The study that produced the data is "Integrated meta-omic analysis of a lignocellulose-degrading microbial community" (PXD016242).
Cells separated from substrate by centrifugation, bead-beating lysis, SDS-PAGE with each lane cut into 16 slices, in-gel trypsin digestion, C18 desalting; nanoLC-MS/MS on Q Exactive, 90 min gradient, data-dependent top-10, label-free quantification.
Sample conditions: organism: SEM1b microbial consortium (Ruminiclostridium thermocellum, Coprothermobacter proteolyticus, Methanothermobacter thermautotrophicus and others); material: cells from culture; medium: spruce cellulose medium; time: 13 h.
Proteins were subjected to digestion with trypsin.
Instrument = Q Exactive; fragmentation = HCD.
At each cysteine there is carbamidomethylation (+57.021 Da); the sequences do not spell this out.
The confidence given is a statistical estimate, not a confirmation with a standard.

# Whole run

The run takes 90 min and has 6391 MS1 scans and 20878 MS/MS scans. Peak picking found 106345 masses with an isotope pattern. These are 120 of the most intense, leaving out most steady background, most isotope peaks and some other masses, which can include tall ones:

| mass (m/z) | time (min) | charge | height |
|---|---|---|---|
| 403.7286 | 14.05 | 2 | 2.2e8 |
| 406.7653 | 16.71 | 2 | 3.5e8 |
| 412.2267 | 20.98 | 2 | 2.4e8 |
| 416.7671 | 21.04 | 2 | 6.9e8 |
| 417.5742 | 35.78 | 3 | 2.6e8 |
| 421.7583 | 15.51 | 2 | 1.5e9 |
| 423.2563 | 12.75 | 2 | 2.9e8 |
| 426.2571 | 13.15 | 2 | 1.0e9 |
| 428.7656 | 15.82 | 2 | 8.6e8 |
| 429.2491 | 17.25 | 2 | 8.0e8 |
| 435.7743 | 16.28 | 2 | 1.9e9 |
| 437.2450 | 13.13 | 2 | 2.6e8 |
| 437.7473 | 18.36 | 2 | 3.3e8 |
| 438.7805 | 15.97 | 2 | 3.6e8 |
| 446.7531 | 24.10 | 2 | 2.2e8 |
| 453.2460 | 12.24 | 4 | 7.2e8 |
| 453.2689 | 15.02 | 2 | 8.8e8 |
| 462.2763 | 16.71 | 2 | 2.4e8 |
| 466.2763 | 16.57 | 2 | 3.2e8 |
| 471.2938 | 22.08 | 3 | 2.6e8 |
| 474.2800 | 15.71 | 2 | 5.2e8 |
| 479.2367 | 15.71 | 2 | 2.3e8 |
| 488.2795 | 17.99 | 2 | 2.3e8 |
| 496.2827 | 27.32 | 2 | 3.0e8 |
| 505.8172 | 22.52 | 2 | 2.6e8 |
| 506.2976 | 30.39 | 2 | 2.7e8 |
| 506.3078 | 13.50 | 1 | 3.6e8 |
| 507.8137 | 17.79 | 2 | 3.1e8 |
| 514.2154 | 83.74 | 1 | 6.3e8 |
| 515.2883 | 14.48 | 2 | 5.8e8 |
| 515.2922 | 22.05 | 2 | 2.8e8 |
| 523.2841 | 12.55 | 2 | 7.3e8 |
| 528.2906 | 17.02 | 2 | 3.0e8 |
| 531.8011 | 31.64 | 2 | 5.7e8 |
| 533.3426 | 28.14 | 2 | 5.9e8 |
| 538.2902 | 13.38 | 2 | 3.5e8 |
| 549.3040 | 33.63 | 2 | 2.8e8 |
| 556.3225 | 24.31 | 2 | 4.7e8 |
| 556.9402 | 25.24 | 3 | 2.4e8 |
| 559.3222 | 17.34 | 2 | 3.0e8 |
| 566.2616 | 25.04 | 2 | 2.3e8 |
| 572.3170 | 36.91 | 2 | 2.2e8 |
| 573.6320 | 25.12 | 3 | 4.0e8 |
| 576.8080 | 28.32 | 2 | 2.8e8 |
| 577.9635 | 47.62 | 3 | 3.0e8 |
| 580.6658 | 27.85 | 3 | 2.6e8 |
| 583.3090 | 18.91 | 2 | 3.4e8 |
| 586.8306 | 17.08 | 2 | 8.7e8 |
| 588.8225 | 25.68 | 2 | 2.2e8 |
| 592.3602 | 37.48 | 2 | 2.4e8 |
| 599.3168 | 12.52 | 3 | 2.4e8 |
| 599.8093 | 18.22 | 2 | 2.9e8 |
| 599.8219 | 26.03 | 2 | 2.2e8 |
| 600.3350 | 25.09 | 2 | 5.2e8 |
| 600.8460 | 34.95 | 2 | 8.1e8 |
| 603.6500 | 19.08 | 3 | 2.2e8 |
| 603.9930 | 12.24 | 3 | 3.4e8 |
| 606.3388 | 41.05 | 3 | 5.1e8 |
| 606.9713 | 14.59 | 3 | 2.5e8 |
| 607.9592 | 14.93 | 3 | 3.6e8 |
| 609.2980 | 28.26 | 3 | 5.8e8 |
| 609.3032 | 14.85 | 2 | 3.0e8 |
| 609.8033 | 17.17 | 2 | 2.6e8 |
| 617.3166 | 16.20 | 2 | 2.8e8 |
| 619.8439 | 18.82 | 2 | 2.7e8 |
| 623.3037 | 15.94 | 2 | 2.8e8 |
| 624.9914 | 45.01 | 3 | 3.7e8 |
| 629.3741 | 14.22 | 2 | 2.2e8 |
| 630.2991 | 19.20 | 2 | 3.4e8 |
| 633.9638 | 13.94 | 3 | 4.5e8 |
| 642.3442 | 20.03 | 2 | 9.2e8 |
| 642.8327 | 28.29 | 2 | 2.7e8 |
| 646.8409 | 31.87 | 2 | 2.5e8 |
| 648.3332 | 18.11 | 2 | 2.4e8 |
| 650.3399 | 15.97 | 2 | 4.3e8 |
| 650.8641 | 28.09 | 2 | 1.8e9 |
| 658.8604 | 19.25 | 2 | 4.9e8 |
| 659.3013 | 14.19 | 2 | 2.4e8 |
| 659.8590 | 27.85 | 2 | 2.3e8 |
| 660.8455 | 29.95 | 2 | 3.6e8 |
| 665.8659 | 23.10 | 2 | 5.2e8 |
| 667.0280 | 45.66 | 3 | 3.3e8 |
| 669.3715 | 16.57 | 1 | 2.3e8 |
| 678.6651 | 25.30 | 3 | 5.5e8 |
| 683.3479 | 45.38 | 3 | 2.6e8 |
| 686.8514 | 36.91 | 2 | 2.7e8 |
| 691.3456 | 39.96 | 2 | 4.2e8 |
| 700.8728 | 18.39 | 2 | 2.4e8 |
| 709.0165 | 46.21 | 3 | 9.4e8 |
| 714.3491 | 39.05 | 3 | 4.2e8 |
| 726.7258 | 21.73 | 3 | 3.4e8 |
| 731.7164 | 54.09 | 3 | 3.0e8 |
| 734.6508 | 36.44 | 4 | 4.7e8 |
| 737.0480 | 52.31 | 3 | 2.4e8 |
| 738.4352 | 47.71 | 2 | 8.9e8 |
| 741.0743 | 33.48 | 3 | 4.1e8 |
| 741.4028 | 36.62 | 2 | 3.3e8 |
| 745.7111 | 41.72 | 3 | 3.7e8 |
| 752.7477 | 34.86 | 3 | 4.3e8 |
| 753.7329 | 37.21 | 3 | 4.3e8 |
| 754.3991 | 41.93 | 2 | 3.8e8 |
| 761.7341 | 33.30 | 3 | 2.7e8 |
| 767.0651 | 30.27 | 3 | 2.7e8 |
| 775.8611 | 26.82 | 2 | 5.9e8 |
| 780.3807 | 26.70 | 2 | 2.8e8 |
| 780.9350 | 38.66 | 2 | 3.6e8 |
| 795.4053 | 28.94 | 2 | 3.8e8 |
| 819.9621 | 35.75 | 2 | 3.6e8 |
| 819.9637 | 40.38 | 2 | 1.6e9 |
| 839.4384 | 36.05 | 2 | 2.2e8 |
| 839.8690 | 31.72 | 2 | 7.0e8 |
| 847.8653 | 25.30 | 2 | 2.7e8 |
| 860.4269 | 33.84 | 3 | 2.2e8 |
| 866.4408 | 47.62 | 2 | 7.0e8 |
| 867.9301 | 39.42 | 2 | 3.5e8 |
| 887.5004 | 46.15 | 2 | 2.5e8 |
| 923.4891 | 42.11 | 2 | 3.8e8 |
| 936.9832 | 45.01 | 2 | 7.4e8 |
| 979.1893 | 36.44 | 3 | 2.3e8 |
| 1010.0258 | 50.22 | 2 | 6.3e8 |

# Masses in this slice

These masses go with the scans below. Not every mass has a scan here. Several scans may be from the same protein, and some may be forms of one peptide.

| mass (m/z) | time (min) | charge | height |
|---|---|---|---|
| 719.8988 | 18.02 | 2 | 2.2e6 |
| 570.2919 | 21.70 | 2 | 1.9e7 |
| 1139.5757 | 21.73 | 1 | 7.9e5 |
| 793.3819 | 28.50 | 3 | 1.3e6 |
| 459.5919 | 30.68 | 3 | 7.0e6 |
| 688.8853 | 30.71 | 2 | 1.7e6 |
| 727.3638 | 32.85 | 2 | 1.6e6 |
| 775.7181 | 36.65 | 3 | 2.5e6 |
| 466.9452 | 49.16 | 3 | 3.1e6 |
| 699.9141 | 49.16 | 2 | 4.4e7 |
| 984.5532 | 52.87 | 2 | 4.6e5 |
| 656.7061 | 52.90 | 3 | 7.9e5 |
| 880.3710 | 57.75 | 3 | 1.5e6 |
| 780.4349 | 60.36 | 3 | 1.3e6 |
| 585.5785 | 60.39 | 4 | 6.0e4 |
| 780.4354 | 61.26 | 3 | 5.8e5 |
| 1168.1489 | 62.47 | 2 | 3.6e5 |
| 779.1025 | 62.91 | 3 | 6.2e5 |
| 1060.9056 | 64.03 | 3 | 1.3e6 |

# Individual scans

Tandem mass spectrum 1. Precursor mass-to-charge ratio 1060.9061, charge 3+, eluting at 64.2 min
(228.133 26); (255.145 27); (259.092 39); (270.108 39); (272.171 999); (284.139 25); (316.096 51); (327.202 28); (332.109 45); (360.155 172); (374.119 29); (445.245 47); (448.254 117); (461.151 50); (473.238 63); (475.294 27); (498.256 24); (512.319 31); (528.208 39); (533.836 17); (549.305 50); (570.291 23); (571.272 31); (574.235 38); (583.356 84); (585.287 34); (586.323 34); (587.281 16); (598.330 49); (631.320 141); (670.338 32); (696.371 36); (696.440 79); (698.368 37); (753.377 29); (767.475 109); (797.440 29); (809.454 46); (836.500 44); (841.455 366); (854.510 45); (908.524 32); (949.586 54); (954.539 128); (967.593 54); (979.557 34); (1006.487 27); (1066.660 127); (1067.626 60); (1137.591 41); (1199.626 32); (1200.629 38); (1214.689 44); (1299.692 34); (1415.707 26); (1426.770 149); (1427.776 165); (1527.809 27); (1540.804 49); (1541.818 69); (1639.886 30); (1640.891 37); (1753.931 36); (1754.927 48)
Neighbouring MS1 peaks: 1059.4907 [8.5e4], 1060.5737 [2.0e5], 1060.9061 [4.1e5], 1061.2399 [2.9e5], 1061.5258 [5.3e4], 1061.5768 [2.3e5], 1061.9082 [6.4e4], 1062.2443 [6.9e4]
Assignment: unidentified

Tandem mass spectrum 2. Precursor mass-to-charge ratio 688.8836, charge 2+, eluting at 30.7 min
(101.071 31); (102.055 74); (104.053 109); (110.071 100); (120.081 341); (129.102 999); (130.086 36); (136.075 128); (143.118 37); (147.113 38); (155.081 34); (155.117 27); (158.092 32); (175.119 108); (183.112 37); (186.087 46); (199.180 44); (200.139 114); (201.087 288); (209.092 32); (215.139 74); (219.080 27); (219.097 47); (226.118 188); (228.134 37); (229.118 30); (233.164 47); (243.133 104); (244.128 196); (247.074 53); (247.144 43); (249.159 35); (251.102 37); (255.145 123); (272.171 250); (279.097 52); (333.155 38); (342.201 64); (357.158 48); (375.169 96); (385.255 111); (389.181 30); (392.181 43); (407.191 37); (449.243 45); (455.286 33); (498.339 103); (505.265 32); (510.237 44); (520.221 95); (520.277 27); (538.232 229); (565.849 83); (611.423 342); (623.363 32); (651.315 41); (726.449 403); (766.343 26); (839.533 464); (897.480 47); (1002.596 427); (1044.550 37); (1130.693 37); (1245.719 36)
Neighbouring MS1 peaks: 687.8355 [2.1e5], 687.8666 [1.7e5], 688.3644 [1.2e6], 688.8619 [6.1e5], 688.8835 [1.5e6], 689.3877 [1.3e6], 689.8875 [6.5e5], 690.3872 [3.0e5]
Assignment: MDKYIDLIIPR
P(correct): 0.99
Next best: none close
Fragment assignments: 175.12 y(1) +R | 272.17 y(2) +P | 385.26 y(3) +I | 498.34 y(4) +I | 611.42 y(5) +L | 726.45 y(6) +D | 839.53 y(7) +I | 1002.60 y(8) +Y | 1130.69 y(9) +K | 565.85 y(9)^2 | 1245.72 y(10) +D | 623.36 y(10)^2 | 247.07 b(2) +MD | 375.17 b(3) +K | 538.23 b(4) +Y | 651.32 b(5) +I | 766.34 b(6) +D | 158.09 y(1)-NH3 | 255.15 y(2)-NH3 | 357.16 b(3)-H2O | 520.22 b(4)-H2O | 219.08 a(2) | 510.24 a(4) | 229.12 int(ID) | 244.13 int(DK) | 342.20 int(IDL) | 392.18 int(YID) | 407.19 int(DKY) | 455.29 int(IDLI) | 505.27 int(YIDL) | 520.28 int(DKYI) | 104.05 imm M | 136.08 imm Y

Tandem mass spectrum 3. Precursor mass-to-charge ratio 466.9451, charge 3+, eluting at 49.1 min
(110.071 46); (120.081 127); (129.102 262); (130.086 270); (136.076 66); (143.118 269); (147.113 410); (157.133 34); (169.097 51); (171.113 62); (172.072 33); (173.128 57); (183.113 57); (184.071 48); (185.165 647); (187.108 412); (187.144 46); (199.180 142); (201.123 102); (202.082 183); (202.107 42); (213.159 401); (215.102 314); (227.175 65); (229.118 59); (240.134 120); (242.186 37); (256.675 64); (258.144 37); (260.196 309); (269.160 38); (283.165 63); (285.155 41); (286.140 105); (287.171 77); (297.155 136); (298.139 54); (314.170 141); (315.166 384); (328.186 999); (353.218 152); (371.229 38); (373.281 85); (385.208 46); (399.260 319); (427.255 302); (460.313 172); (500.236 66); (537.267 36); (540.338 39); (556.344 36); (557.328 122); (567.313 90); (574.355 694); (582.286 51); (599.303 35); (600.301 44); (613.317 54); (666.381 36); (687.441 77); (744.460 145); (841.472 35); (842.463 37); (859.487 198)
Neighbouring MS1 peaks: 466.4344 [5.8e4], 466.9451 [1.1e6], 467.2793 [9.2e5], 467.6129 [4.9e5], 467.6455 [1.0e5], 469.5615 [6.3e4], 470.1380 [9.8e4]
Assignment: IVDVIDGINSLIK
P(correct): 0.99
Next best: none close
Fragment assignments: 147.11 y(1) +K | 260.20 y(2) +I | 373.28 y(3) +L | 187.14 y(3)^2 | 460.31 y(4) +S | 574.36 y(5) +N | 687.44 y(6) +I | 744.46 y(7) +G | 859.49 y(8) +D | 213.16 b(2) +IV | 328.19 b(3) +D | 427.26 b(4) +V | 540.34 b(5) +I | 129.10 y(1)-H2O | 130.09 y(1)-NH3 | 242.19 y(2)-H2O | 556.34 y(5)-H2O | 557.33 y(5)-NH3 | 841.47 y(8)-H2O | 842.46 y(8)-NH3 | 185.17 a(2) | 399.26 a(4) | 143.12 int(GI-CO) | 171.11 int(GI) | 173.13 int(SL-CO) | 183.11 int(SL-H2O) | 184.07 int(NS-H2O) | 187.11 int(VD-CO) | 199.18 int(LI-CO) | 201.12 int(SL) | 202.08 int(NS) | 215.10 int(VD) | 227.18 int(LI) | 229.12 int(ID) | 285.16 int(GIN) | 286.14 int(IDG) | 297.16 int(INS-H2O) | 314.17 int(VDV) | 315.17 int(INS) | 385.21 int(VIDG)

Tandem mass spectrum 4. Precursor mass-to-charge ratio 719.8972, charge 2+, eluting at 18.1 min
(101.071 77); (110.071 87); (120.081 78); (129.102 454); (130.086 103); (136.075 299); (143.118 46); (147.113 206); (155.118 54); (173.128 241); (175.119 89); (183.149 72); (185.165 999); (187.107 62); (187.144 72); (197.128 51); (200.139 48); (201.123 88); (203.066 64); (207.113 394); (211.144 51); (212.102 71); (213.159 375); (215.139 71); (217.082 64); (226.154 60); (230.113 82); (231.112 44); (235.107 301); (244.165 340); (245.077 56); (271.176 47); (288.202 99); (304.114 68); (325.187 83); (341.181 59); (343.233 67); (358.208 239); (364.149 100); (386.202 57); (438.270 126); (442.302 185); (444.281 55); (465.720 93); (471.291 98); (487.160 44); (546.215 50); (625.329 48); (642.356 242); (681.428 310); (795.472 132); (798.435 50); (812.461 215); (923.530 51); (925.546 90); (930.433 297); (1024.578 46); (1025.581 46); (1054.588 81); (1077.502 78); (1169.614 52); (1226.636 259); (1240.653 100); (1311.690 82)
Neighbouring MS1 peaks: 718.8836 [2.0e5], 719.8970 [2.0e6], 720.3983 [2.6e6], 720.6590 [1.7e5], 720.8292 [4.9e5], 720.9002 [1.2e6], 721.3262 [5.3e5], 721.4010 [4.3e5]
Assignment: IVSDTQNPILNPK
P(correct): 0.99
Next best: none close
Fragment assignments: 147.11 y(1) +K | 244.17 y(2) +P | 358.21 y(3) +N | 471.29 y(4) +L | 681.43 y(6) +PI | 795.47 y(7) +N | 923.53 y(8) +Q | 1024.58 y(9) +T | 1226.64 y(11) +SD | 213.16 b(2) +IV | 129.10 y(1)-H2O | 130.09 y(1)-NH3 | 226.15 y(2)-H2O | 341.18 y(3)-NH3 | 185.17 a(2) | 304.11 int(SDT) | 325.19 int(NPI) | 438.27 int(NPIL) | 101.07 imm Q | 1025.58 y(9) iso1

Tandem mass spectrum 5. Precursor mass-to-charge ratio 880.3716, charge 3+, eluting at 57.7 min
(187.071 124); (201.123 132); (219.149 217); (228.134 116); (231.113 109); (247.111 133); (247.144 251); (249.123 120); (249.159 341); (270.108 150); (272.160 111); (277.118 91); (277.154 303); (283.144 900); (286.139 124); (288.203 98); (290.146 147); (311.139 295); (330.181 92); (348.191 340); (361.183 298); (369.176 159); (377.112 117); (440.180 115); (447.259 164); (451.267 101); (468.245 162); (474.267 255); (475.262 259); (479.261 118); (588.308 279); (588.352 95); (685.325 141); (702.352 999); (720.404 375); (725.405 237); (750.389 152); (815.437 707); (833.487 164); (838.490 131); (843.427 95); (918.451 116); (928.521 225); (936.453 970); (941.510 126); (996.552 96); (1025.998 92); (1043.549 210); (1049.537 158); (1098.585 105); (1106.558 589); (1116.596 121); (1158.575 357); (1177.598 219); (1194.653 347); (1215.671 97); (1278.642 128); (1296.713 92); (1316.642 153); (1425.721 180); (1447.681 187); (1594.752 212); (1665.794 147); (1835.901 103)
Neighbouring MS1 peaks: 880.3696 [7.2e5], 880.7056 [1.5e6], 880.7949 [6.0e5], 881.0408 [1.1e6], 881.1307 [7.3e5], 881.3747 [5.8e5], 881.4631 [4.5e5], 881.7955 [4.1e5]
Assignment: no peptide assigned

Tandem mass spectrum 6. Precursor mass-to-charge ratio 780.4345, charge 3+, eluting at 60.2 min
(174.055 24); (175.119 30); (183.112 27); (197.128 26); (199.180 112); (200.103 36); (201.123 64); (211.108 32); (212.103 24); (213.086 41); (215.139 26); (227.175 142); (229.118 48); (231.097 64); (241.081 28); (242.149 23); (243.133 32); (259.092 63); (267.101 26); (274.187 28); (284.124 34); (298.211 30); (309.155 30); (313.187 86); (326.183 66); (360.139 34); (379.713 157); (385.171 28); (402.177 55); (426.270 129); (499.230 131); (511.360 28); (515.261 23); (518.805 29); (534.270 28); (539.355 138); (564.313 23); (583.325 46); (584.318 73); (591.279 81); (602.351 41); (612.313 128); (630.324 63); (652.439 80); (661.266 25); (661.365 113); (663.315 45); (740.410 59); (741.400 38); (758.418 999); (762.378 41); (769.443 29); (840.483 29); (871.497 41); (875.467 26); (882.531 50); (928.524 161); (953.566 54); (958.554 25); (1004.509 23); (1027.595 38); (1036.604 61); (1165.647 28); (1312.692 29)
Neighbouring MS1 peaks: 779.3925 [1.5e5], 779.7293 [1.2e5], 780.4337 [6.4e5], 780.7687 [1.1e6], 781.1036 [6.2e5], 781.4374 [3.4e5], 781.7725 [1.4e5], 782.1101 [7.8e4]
Assignment: ILAQIITEATEEVGIPPNW(+3.99)IK
P(correct): 0.85
Next best: none close
Fragment assignments: 564.31 y(4) | 661.37 y(5) +P | 758.42 y(6) +P | 379.71 y(6)^2 | 871.50 y(7) +I | 928.52 y(8) +G | 1027.60 y(9) +V | 227.18 b(2) +IL | 298.21 b(3) +A | 426.27 b(4) +Q | 539.36 b(5) +I | 652.44 b(6) +I | 882.53 b(8) +TE | 953.57 b(9) +A | 1312.69 b(12) +TEE | 1036.60 b(10)-H2O | 1165.65 b(11)-H2O | 199.18 a(2) | 511.36 a(5) | 197.13 int(IT-H2O) | 200.10 int(AQ) | 201.12 int(EV-CO) | 211.11 int(EV-H2O) | 212.10 int(PN) | 213.09 int(TE-H2O) | 215.14 int(IT) | 229.12 int(EV) | 231.10 int(TE) | 241.08 int(EE-H2O) | 242.15 int(QI) | 259.09 int(EE) | 309.16 int(PPN) | 313.19 int(LAQ) | 360.14 int(TEE) | 402.18 int(PNW(+3.99)) | 499.23 int(PPNW(+3.99)) | 515.26 int(PNW(+3.99)I) | 612.31 int(PPNW(+3.99)I)

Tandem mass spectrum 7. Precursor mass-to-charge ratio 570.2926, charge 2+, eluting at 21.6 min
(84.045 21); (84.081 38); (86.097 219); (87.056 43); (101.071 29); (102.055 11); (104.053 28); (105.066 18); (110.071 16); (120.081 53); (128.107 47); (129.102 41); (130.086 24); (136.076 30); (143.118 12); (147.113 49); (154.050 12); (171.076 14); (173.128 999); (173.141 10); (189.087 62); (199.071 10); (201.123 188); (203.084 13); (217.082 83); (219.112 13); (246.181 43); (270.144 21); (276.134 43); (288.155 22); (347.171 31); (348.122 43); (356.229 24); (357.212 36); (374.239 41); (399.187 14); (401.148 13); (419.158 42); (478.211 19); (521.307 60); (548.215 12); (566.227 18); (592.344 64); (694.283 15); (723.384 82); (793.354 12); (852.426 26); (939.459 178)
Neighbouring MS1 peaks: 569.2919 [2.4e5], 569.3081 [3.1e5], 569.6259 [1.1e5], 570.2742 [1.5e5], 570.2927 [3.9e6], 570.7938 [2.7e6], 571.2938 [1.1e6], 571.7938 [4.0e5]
Assignment: SISEMAFQVK
P(correct): 0.99
Next best: none close
Fragment assignments: 147.11 y(1) +K | 246.18 y(2) +V | 374.24 y(3) +Q | 521.31 y(4) +F | 592.34 y(5) +A | 723.38 y(6) +M | 852.43 y(7) +E | 939.46 y(8) +S | 201.12 b(2) +SI | 288.16 b(3) +S | 129.10 y(1)-H2O | 130.09 y(1)-NH3 | 356.23 y(3)-H2O | 357.21 y(3)-NH3 | 270.14 b(3)-H2O | 399.19 b(4)-H2O | 173.13 a(2) | 189.09 int(SE-CO) | 199.07 int(SE-H2O) | 203.08 int(MA) | 217.08 int(SE) | 219.11 int(AF) | 276.13 int(FQ) | 347.17 int(AFQ) | 348.12 int(SEM) | 419.16 int(SEMA) | 478.21 int(MAFQ) | 84.05 imm E-H2O | 84.08 imm K-NH3 | 86.10 imm L/I | 101.07 imm Q | 102.06 imm E | 104.05 imm M | 120.08 imm F

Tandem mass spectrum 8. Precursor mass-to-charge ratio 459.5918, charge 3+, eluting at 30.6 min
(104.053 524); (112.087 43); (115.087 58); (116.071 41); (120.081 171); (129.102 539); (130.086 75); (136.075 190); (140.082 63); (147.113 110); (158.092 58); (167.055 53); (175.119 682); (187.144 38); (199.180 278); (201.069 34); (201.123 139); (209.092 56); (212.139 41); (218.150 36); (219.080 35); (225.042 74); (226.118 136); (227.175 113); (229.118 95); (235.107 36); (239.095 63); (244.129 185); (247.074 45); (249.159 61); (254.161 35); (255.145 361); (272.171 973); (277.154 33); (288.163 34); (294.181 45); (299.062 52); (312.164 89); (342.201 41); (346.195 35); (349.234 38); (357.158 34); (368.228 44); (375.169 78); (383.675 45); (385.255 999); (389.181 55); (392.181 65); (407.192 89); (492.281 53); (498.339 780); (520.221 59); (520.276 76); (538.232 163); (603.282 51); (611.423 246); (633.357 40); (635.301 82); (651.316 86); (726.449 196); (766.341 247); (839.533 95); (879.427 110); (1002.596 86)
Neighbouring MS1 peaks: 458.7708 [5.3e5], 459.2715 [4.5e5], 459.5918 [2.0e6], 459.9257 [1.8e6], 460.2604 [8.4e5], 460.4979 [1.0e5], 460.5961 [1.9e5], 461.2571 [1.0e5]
The same neutral mass as scan 2, at another charge and at about the same time. The peaks in common include that scan's y(1), y(2), y(3), y(4), y(5), y(6), y(7) and y(8).
Assignment: MDKYIDLIIPR
P(correct): 0.99
Next best: none close
Fragment assignments: 175.12 y(1) +R | 272.17 y(2) +P | 385.26 y(3) +I | 498.34 y(4) +I | 611.42 y(5) +L | 726.45 y(6) +D | 839.53 y(7) +I | 1002.60 y(8) +Y | 247.07 b(2) +MD | 375.17 b(3) +K | 538.23 b(4) +Y | 651.32 b(5) +I | 766.34 b(6) +D | 383.68 b(6)^2 | 879.43 b(7) +L | 158.09 y(1)-NH3 | 254.16 y(2)-H2O | 255.15 y(2)-NH3 | 368.23 y(3)-NH3 | 357.16 b(3)-H2O | 520.22 b(4)-H2O | 219.08 a(2) | 199.18 int(LI-CO) | 201.12 int(ID-CO) | 227.18 int(LI) | 229.12 int(ID) | 244.13 int(DK) | 249.16 int(YI-CO) | 277.15 int(YI) | 342.20 int(IDL) | 392.18 int(YID) | 407.19 int(DKY) | 520.28 int(DKYI) | 104.05 imm M | 112.09 imm R-NH3 | 136.08 imm Y

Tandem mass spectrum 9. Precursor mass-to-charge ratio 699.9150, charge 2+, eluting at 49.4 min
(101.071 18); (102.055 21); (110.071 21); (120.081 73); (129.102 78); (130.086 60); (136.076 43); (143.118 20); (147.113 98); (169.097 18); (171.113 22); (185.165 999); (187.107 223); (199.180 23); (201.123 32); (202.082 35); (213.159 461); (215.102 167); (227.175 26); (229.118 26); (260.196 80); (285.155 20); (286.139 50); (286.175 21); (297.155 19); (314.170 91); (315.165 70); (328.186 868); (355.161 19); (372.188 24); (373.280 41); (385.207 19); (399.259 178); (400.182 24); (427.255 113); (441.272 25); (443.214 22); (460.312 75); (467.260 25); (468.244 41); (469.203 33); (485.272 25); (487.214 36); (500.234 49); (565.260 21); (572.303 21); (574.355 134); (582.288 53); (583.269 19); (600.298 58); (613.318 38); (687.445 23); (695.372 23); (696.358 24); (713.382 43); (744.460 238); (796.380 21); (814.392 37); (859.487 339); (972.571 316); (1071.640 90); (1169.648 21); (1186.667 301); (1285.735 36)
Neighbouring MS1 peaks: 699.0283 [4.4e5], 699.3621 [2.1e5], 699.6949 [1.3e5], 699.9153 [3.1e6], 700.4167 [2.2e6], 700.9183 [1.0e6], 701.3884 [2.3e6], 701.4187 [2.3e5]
The same neutral mass as scan 3, in a different charge state and at about the same time. Recurring here: that scan's y(1), y(2), y(3), y(4), y(5), y(6), y(7) and y(8).
Assignment: IVDVIDGINSLIK
P(correct): 0.99
Next best: none close
Fragment assignments: 147.11 y(1) +K | 260.20 y(2) +I | 373.28 y(3) +L | 460.31 y(4) +S | 574.36 y(5) +N | 687.45 y(6) +I | 744.46 y(7) +G | 859.49 y(8) +D | 972.57 y(9) +I | 1071.64 y(10) +V | 1186.67 y(11) +D | 1285.74 y(12) +V | 213.16 b(2) +IV | 328.19 b(3) +D | 427.26 b(4) +V | 129.10 y(1)-H2O | 130.09 y(1)-NH3 | 1169.65 y(11)-NH3 | 185.17 a(2) | 399.26 a(4) | 143.12 int(GI-CO) | 171.11 int(GI) | 187.11 int(VD-CO) | 199.18 int(LI-CO) | 201.12 int(SL) | 202.08 int(NS) | 215.10 int(VD) | 227.18 int(LI) | 229.12 int(ID) | 285.16 int(GIN) | 286.14 int(IDG) | 297.16 int(INS-H2O) | 314.17 int(VDV) | 315.17 int(INS) | 372.19 int(GINS) | 385.21 int(VIDG) | 400.18 int(DGIN) | 443.21 int(DVID)

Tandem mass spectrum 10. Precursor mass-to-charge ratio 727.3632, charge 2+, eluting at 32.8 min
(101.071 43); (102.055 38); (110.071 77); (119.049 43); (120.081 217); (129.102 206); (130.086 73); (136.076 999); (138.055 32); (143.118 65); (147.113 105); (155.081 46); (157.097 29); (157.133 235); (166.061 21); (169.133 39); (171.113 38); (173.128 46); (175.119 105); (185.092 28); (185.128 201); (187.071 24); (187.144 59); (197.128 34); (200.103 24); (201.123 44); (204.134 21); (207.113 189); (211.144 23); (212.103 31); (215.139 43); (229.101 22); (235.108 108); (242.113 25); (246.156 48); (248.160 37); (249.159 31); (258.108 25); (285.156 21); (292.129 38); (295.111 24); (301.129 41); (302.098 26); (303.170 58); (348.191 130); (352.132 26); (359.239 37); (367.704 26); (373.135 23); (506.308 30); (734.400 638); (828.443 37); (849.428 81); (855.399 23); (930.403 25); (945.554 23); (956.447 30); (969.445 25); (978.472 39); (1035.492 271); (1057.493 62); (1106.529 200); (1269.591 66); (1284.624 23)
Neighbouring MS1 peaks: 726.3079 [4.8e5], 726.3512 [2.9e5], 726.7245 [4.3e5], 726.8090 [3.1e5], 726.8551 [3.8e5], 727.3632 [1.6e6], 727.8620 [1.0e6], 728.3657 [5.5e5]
Assignment: ALYAGEDPMFLAR
P(correct): 0.99
Next best: none close
Fragment assignments: 175.12 y(1) +R | 246.16 y(2) +A | 359.24 y(3) +L | 506.31 y(4) +F | 734.40 y(6) +PM | 367.70 y(6)^2 | 849.43 y(7) +D | 978.47 y(8) +E | 1035.49 y(9) +G | 1106.53 y(10) +A | 1269.59 y(11) +Y | 185.13 b(2) +AL | 348.19 b(3) +Y | 930.40 b(9)-H2O | 157.13 a(2) | 187.07 int(GE) | 207.11 int(YA-CO) | 229.10 int(PM) | 235.11 int(YA) | 258.11 int(AGE) | 292.13 int(YAG) | 302.10 int(GED) | 373.14 int(AGED) | 102.06 imm E | 120.08 imm F | 136.08 imm Y

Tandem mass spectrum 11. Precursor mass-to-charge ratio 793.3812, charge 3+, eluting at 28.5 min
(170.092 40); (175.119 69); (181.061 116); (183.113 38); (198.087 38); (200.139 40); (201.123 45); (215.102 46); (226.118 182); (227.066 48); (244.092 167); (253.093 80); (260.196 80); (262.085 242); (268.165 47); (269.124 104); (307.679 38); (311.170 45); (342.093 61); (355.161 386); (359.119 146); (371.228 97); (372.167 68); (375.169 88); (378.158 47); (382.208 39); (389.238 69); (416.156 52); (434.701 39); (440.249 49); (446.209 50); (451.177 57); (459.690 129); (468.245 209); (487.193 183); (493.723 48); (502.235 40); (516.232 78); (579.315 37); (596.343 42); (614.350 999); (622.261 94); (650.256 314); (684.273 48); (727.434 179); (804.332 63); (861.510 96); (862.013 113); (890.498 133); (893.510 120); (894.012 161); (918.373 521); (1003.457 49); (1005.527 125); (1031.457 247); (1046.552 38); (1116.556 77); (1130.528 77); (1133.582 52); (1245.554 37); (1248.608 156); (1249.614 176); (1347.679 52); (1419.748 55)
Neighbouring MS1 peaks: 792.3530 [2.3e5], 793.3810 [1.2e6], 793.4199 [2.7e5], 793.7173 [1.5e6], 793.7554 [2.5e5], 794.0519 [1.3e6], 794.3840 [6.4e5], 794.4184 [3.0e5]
Assignment: YAHDYPGNIVDQDYLPQEIK
P(correct): 0.99
Next best: none close
Fragment assignments: 260.20 y(2) +IK | 389.24 y(3) +E | 614.35 y(5) +PQ | 307.68 y(5)^2 | 727.43 y(6) +L | 890.50 y(7) +Y | 1005.53 y(8) +D | 1133.58 y(9) +Q | 1248.61 y(10) +D | 1347.68 y(11) +V | 372.17 b(3) +YAH | 487.19 b(4) +D | 650.26 b(5) +Y | 804.33 b(7) +PG | 918.37 b(8) +N | 459.69 b(8)^2 | 1031.46 b(9) +I | 516.23 b(9)^2 | 1130.53 b(10) +V | 1245.55 b(11) +D | 371.23 y(3)-H2O | 596.34 y(5)-H2O | 1116.56 y(9)-NH3 | 451.18 b(8)-NH3^2 | 622.26 a(5) | 1003.46 a(9) | 215.10 int(VD) | 226.12 int(PQ) | 244.09 int(DQ) | 253.09 int(HD) | 269.12 int(PGN) | 355.16 int(PQE) | 359.12 int(DQD) | 382.21 int(PGNI) | 416.16 int(HDY) | 468.25 int(LPQE) | 1249.61 y(10) iso1

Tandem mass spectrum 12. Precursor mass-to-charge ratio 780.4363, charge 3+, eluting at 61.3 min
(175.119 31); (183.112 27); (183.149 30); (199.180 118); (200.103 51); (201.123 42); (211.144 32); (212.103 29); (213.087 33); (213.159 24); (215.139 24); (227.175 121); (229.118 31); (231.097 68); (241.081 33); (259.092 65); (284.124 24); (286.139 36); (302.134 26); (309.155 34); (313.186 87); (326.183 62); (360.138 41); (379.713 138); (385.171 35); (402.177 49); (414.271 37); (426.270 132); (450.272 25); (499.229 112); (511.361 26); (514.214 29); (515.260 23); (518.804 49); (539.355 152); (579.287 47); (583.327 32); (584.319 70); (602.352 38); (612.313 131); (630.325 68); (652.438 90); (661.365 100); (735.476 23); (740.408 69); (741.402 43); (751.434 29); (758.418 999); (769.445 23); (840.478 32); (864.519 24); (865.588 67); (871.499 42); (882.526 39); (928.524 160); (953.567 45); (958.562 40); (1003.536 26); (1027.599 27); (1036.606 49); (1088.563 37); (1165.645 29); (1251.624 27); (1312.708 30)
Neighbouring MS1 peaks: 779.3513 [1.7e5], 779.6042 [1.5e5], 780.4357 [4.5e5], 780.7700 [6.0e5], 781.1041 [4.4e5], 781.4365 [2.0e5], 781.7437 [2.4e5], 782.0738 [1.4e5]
The same precursor as scan 6. The peaks in common include that scan's b(9), b(12), y(5), y(6), y(6)^2, y(7), y(8) and y(9).
Assignment: ILAQIITEATEEVGIPPNW(+3.99)IK
P(correct): 0.85
Next best: none close
Fragment assignments: 450.27 y(3) +W(+3.99)IK | 661.37 y(5) +PN | 758.42 y(6) +P | 379.71 y(6)^2 | 871.50 y(7) +I | 928.52 y(8) +G | 1027.60 y(9) +V | 227.18 b(2) +IL | 426.27 b(4) +AQ | 539.36 b(5) +I | 652.44 b(6) +I | 882.53 b(8) +TE | 953.57 b(9) +A | 1312.71 b(12) +TEE | 735.48 b(7)-H2O | 864.52 b(8)-H2O | 1036.61 b(10)-H2O | 1165.65 b(11)-H2O | 199.18 a(2) | 511.36 a(5) | 183.15 int(IP-CO) | 200.10 int(AQ) | 201.12 int(EV-CO) | 211.14 int(IP) | 212.10 int(PN) | 213.09 int(TE-H2O) | 215.14 int(IT) | 229.12 int(EV) | 231.10 int(TE) | 241.08 int(EE-H2O) | 259.09 int(EE) | 284.12 int(TEA-H2O) | 286.14 int(EVG) | 302.13 int(TEA) | 309.16 int(PPN) | 313.19 int(LAQ) | 360.14 int(TEE) | 402.18 int(PNW(+3.99)) | 499.23 int(PPNW(+3.99)) | 515.26 int(PNW(+3.99)I) | 612.31 int(PPNW(+3.99)I)

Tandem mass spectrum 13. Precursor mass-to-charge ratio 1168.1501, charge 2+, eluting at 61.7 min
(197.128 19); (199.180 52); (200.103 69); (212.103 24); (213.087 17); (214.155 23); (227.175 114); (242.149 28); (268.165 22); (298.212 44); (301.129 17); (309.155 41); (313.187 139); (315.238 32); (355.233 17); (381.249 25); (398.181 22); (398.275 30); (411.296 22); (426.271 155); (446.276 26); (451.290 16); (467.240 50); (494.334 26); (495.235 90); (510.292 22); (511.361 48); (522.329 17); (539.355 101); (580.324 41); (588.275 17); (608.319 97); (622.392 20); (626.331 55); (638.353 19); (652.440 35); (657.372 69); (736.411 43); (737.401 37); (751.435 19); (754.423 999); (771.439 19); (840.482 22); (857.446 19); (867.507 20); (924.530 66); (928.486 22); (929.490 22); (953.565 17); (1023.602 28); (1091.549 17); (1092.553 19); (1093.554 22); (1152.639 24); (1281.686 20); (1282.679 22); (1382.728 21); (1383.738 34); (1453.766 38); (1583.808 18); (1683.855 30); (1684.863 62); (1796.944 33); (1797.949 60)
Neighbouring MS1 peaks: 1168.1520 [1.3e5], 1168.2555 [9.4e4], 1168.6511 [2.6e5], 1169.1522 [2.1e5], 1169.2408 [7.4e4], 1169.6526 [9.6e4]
Relative to scan 6, the neutral mass is about 4.00 Da lighter. The peaks in common include scan 6's b(2), b(3), b(4), b(5), b(6) and b(9). Moved by the same mass: scan 6's y(5) to 657.37, y(6) to 754.42, y(7) to 867.51, y(8) to 924.53, y(9) to 1023.60.
Assignment: ILAQIITEATEEVGIPPNWIK
P(correct): 0.99
Next best: none close
Fragment assignments: 446.28 y(3) +WIK | 657.37 y(5) +PN | 754.42 y(6) +P | 867.51 y(7) +I | 924.53 y(8) +G | 1023.60 y(9) +V | 1152.64 y(10) +E | 1281.69 y(11) +E | 1382.73 y(12) +T | 1453.77 y(13) +A | 1683.86 y(15) +TE | 1796.94 y(16) +I | 227.18 b(2) +IL | 298.21 b(3) +A | 426.27 b(4) +Q | 539.36 b(5) +I | 652.44 b(6) +I | 953.57 b(9) +TEA | 737.40 y(6)-NH3 | 522.33 b(5)-NH3 | 199.18 a(2) | 398.28 a(4) | 511.36 a(5) | 200.10 int(AQ) | 212.10 int(PN) | 214.16 int(QI-CO) | 242.15 int(QI) | 268.17 int(GIP) | 301.13 int(NW) | 309.16 int(PPN) | 313.19 int(LAQ) | 355.23 int(QII) | 398.18 int(PNW) | 495.24 int(PPNW) | 608.32 int(PPNWI) | 1282.68 y(11) iso1 | 1383.74 y(12) iso1 | 1797.95 y(16) iso1

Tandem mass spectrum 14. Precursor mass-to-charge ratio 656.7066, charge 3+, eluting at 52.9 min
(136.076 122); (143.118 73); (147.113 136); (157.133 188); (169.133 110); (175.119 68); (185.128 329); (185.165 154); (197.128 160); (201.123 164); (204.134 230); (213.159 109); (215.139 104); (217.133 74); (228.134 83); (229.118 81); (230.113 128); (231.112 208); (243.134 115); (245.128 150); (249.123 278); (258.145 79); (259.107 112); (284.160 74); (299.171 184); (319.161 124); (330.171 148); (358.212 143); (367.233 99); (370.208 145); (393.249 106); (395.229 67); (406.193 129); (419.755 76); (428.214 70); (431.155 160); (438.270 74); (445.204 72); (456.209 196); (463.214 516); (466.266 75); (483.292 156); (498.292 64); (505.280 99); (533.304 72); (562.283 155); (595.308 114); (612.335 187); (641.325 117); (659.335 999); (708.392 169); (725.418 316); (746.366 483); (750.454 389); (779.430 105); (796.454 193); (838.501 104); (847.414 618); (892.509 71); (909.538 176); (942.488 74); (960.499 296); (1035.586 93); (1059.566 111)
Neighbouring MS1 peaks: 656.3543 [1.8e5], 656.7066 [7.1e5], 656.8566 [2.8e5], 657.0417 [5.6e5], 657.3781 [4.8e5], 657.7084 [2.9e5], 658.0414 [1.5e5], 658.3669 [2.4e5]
Assignment: IALNALELAVLTSPVGSDGK
P(correct): 0.98
Next best: none close
Fragment assignments: 147.11 y(1) +K | 204.13 y(2) +G | 319.16 y(3) +D | 406.19 y(4) +S | 463.21 y(5) +G | 562.28 y(6) +V | 659.34 y(7) +P | 330.17 y(7)^2 | 746.37 y(8) +S | 847.41 y(9) +T | 960.50 y(10) +L | 1059.57 y(11) +V | 185.13 b(2) +IA | 483.29 b(5) +LNA | 725.42 b(7) +LE | 838.50 b(8) +L | 909.54 b(9) +A | 445.20 y(5)-H2O | 641.33 y(7)-H2O | 942.49 y(10)-H2O | 395.23 b(4)-NH3 | 466.27 b(5)-NH3 | 708.39 b(7)-NH3 | 157.13 a(2) | 169.13 int(PV-CO) | 185.17 int(VL-CO) | 197.13 int(PV) | 213.16 int(VL) | 215.14 int(LT) | 228.13 int(LN) | 243.13 int(LE) | 284.16 int(SPV) | 299.17 int(ALN) | 370.21 int(ALNA) | 428.21 int(NALE) | 456.21 int(PVGSD)

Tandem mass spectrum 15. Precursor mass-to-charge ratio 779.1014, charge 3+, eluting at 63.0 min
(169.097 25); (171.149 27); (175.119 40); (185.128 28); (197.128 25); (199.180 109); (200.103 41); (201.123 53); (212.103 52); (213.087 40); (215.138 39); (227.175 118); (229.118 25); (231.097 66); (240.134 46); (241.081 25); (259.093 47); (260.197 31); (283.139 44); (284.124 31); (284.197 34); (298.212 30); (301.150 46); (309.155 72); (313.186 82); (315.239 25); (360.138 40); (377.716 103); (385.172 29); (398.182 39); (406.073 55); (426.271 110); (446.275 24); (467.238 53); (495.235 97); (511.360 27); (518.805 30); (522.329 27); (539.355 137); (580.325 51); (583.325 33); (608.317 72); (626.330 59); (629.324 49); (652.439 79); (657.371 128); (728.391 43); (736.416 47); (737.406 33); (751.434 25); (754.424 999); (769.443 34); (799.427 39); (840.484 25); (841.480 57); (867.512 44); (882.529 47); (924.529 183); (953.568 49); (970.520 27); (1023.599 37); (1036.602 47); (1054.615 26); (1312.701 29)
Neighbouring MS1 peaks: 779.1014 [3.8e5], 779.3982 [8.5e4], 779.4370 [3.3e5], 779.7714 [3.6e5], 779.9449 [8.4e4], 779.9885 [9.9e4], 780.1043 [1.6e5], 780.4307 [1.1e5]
The same neutral mass as scan 13, at another charge. Shared peaks include that scan's b(6), b(9), y(3), y(5), y(6), y(7), y(8) and y(9).
Assignment: ILAQIITEATEEVGIPPNWIK
P(correct): 0.99
Next best: none close
Fragment assignments: 260.20 y(2) +IK | 446.28 y(3) +W | 657.37 y(5) +PN | 754.42 y(6) +P | 377.72 y(6)^2 | 867.51 y(7) +I | 924.53 y(8) +G | 1023.60 y(9) +V | 227.18 b(2) +IL | 298.21 b(3) +A | 426.27 b(4) +Q | 539.36 b(5) +I | 652.44 b(6) +I | 882.53 b(8) +TE | 953.57 b(9) +A | 1054.62 b(10) +T | 1312.70 b(12) +EE | 522.33 b(5)-NH3 | 1036.60 b(10)-H2O | 199.18 a(2) | 511.36 a(5) | 185.13 int(LA) | 197.13 int(IT-H2O) | 200.10 int(AQ) | 201.12 int(EV-CO) | 212.10 int(PN) | 213.09 int(TE-H2O) | 215.14 int(IT) | 229.12 int(EV) | 231.10 int(TE) | 241.08 int(EE-H2O) | 259.09 int(EE) | 309.16 int(PPN) | 313.19 int(LAQ) | 360.14 int(TEE) | 398.18 int(PNW) | 495.24 int(PPNW) | 608.32 int(PPNWI)

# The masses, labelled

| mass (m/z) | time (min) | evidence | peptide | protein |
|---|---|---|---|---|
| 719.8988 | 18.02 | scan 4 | IVSDTQNPILNPK | Replication-associated recombination protein A (A3DD23) |
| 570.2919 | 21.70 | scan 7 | SISEMAFQVK | proA |
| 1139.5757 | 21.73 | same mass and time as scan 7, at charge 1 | SISEMAFQVK | proA |
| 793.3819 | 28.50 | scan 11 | YAHDYPGNIVDQDYLPQEIK | Replication-associated recombination protein A (A3DD23) |
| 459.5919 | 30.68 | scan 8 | MDKYIDLIIPR | proA |
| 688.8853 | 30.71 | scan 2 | MDKYIDLIIPR | proA |
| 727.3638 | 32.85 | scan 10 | ALYAGEDPMFLAR | Replication-associated recombination protein A (A3DD23) |
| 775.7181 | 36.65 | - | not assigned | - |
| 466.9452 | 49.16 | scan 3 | IVDVIDGINSLIK | proA |
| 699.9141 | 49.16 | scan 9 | IVDVIDGINSLIK | proA |
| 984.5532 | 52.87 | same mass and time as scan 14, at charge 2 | IALNALELAVLTSPVGSDGK | Replication-associated recombination protein A (A3DD23) |
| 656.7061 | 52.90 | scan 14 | IALNALELAVLTSPVGSDGK | Replication-associated recombination protein A (A3DD23) |
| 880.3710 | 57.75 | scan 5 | not assigned | - |
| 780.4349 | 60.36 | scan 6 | ILAQIITEATEEVGIPPNW(+3.99)IK | proA |
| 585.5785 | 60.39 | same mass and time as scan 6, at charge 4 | ILAQIITEATEEVGIPPNW(+3.99)IK | proA |
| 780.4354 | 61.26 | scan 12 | ILAQIITEATEEVGIPPNW(+3.99)IK | proA |
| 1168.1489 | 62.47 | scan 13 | ILAQIITEATEEVGIPPNWIK | proA |
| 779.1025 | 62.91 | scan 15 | ILAQIITEATEEVGIPPNWIK | proA |
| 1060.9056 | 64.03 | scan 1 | not assigned | - |

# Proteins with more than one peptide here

- Scans 2, 3, 6, 7, 8, 9, 12, 13 and 15: 4 peptides of Gamma-glutamyl phosphate reductase (proA, A3DC22, Acetivibrio thermocellus). These scans cover residues 2-11, 74-86, 155-175 and 189-199 of its 431 residues.
- Scans 4, 10, 11 and 14: 4 peptides of Replication-associated recombination protein A (Cthe_0617, A3DD23, Acetivibrio thermocellus). These scans cover residues 86-98, 203-222, 274-286 and 384-403 of its 432 residues.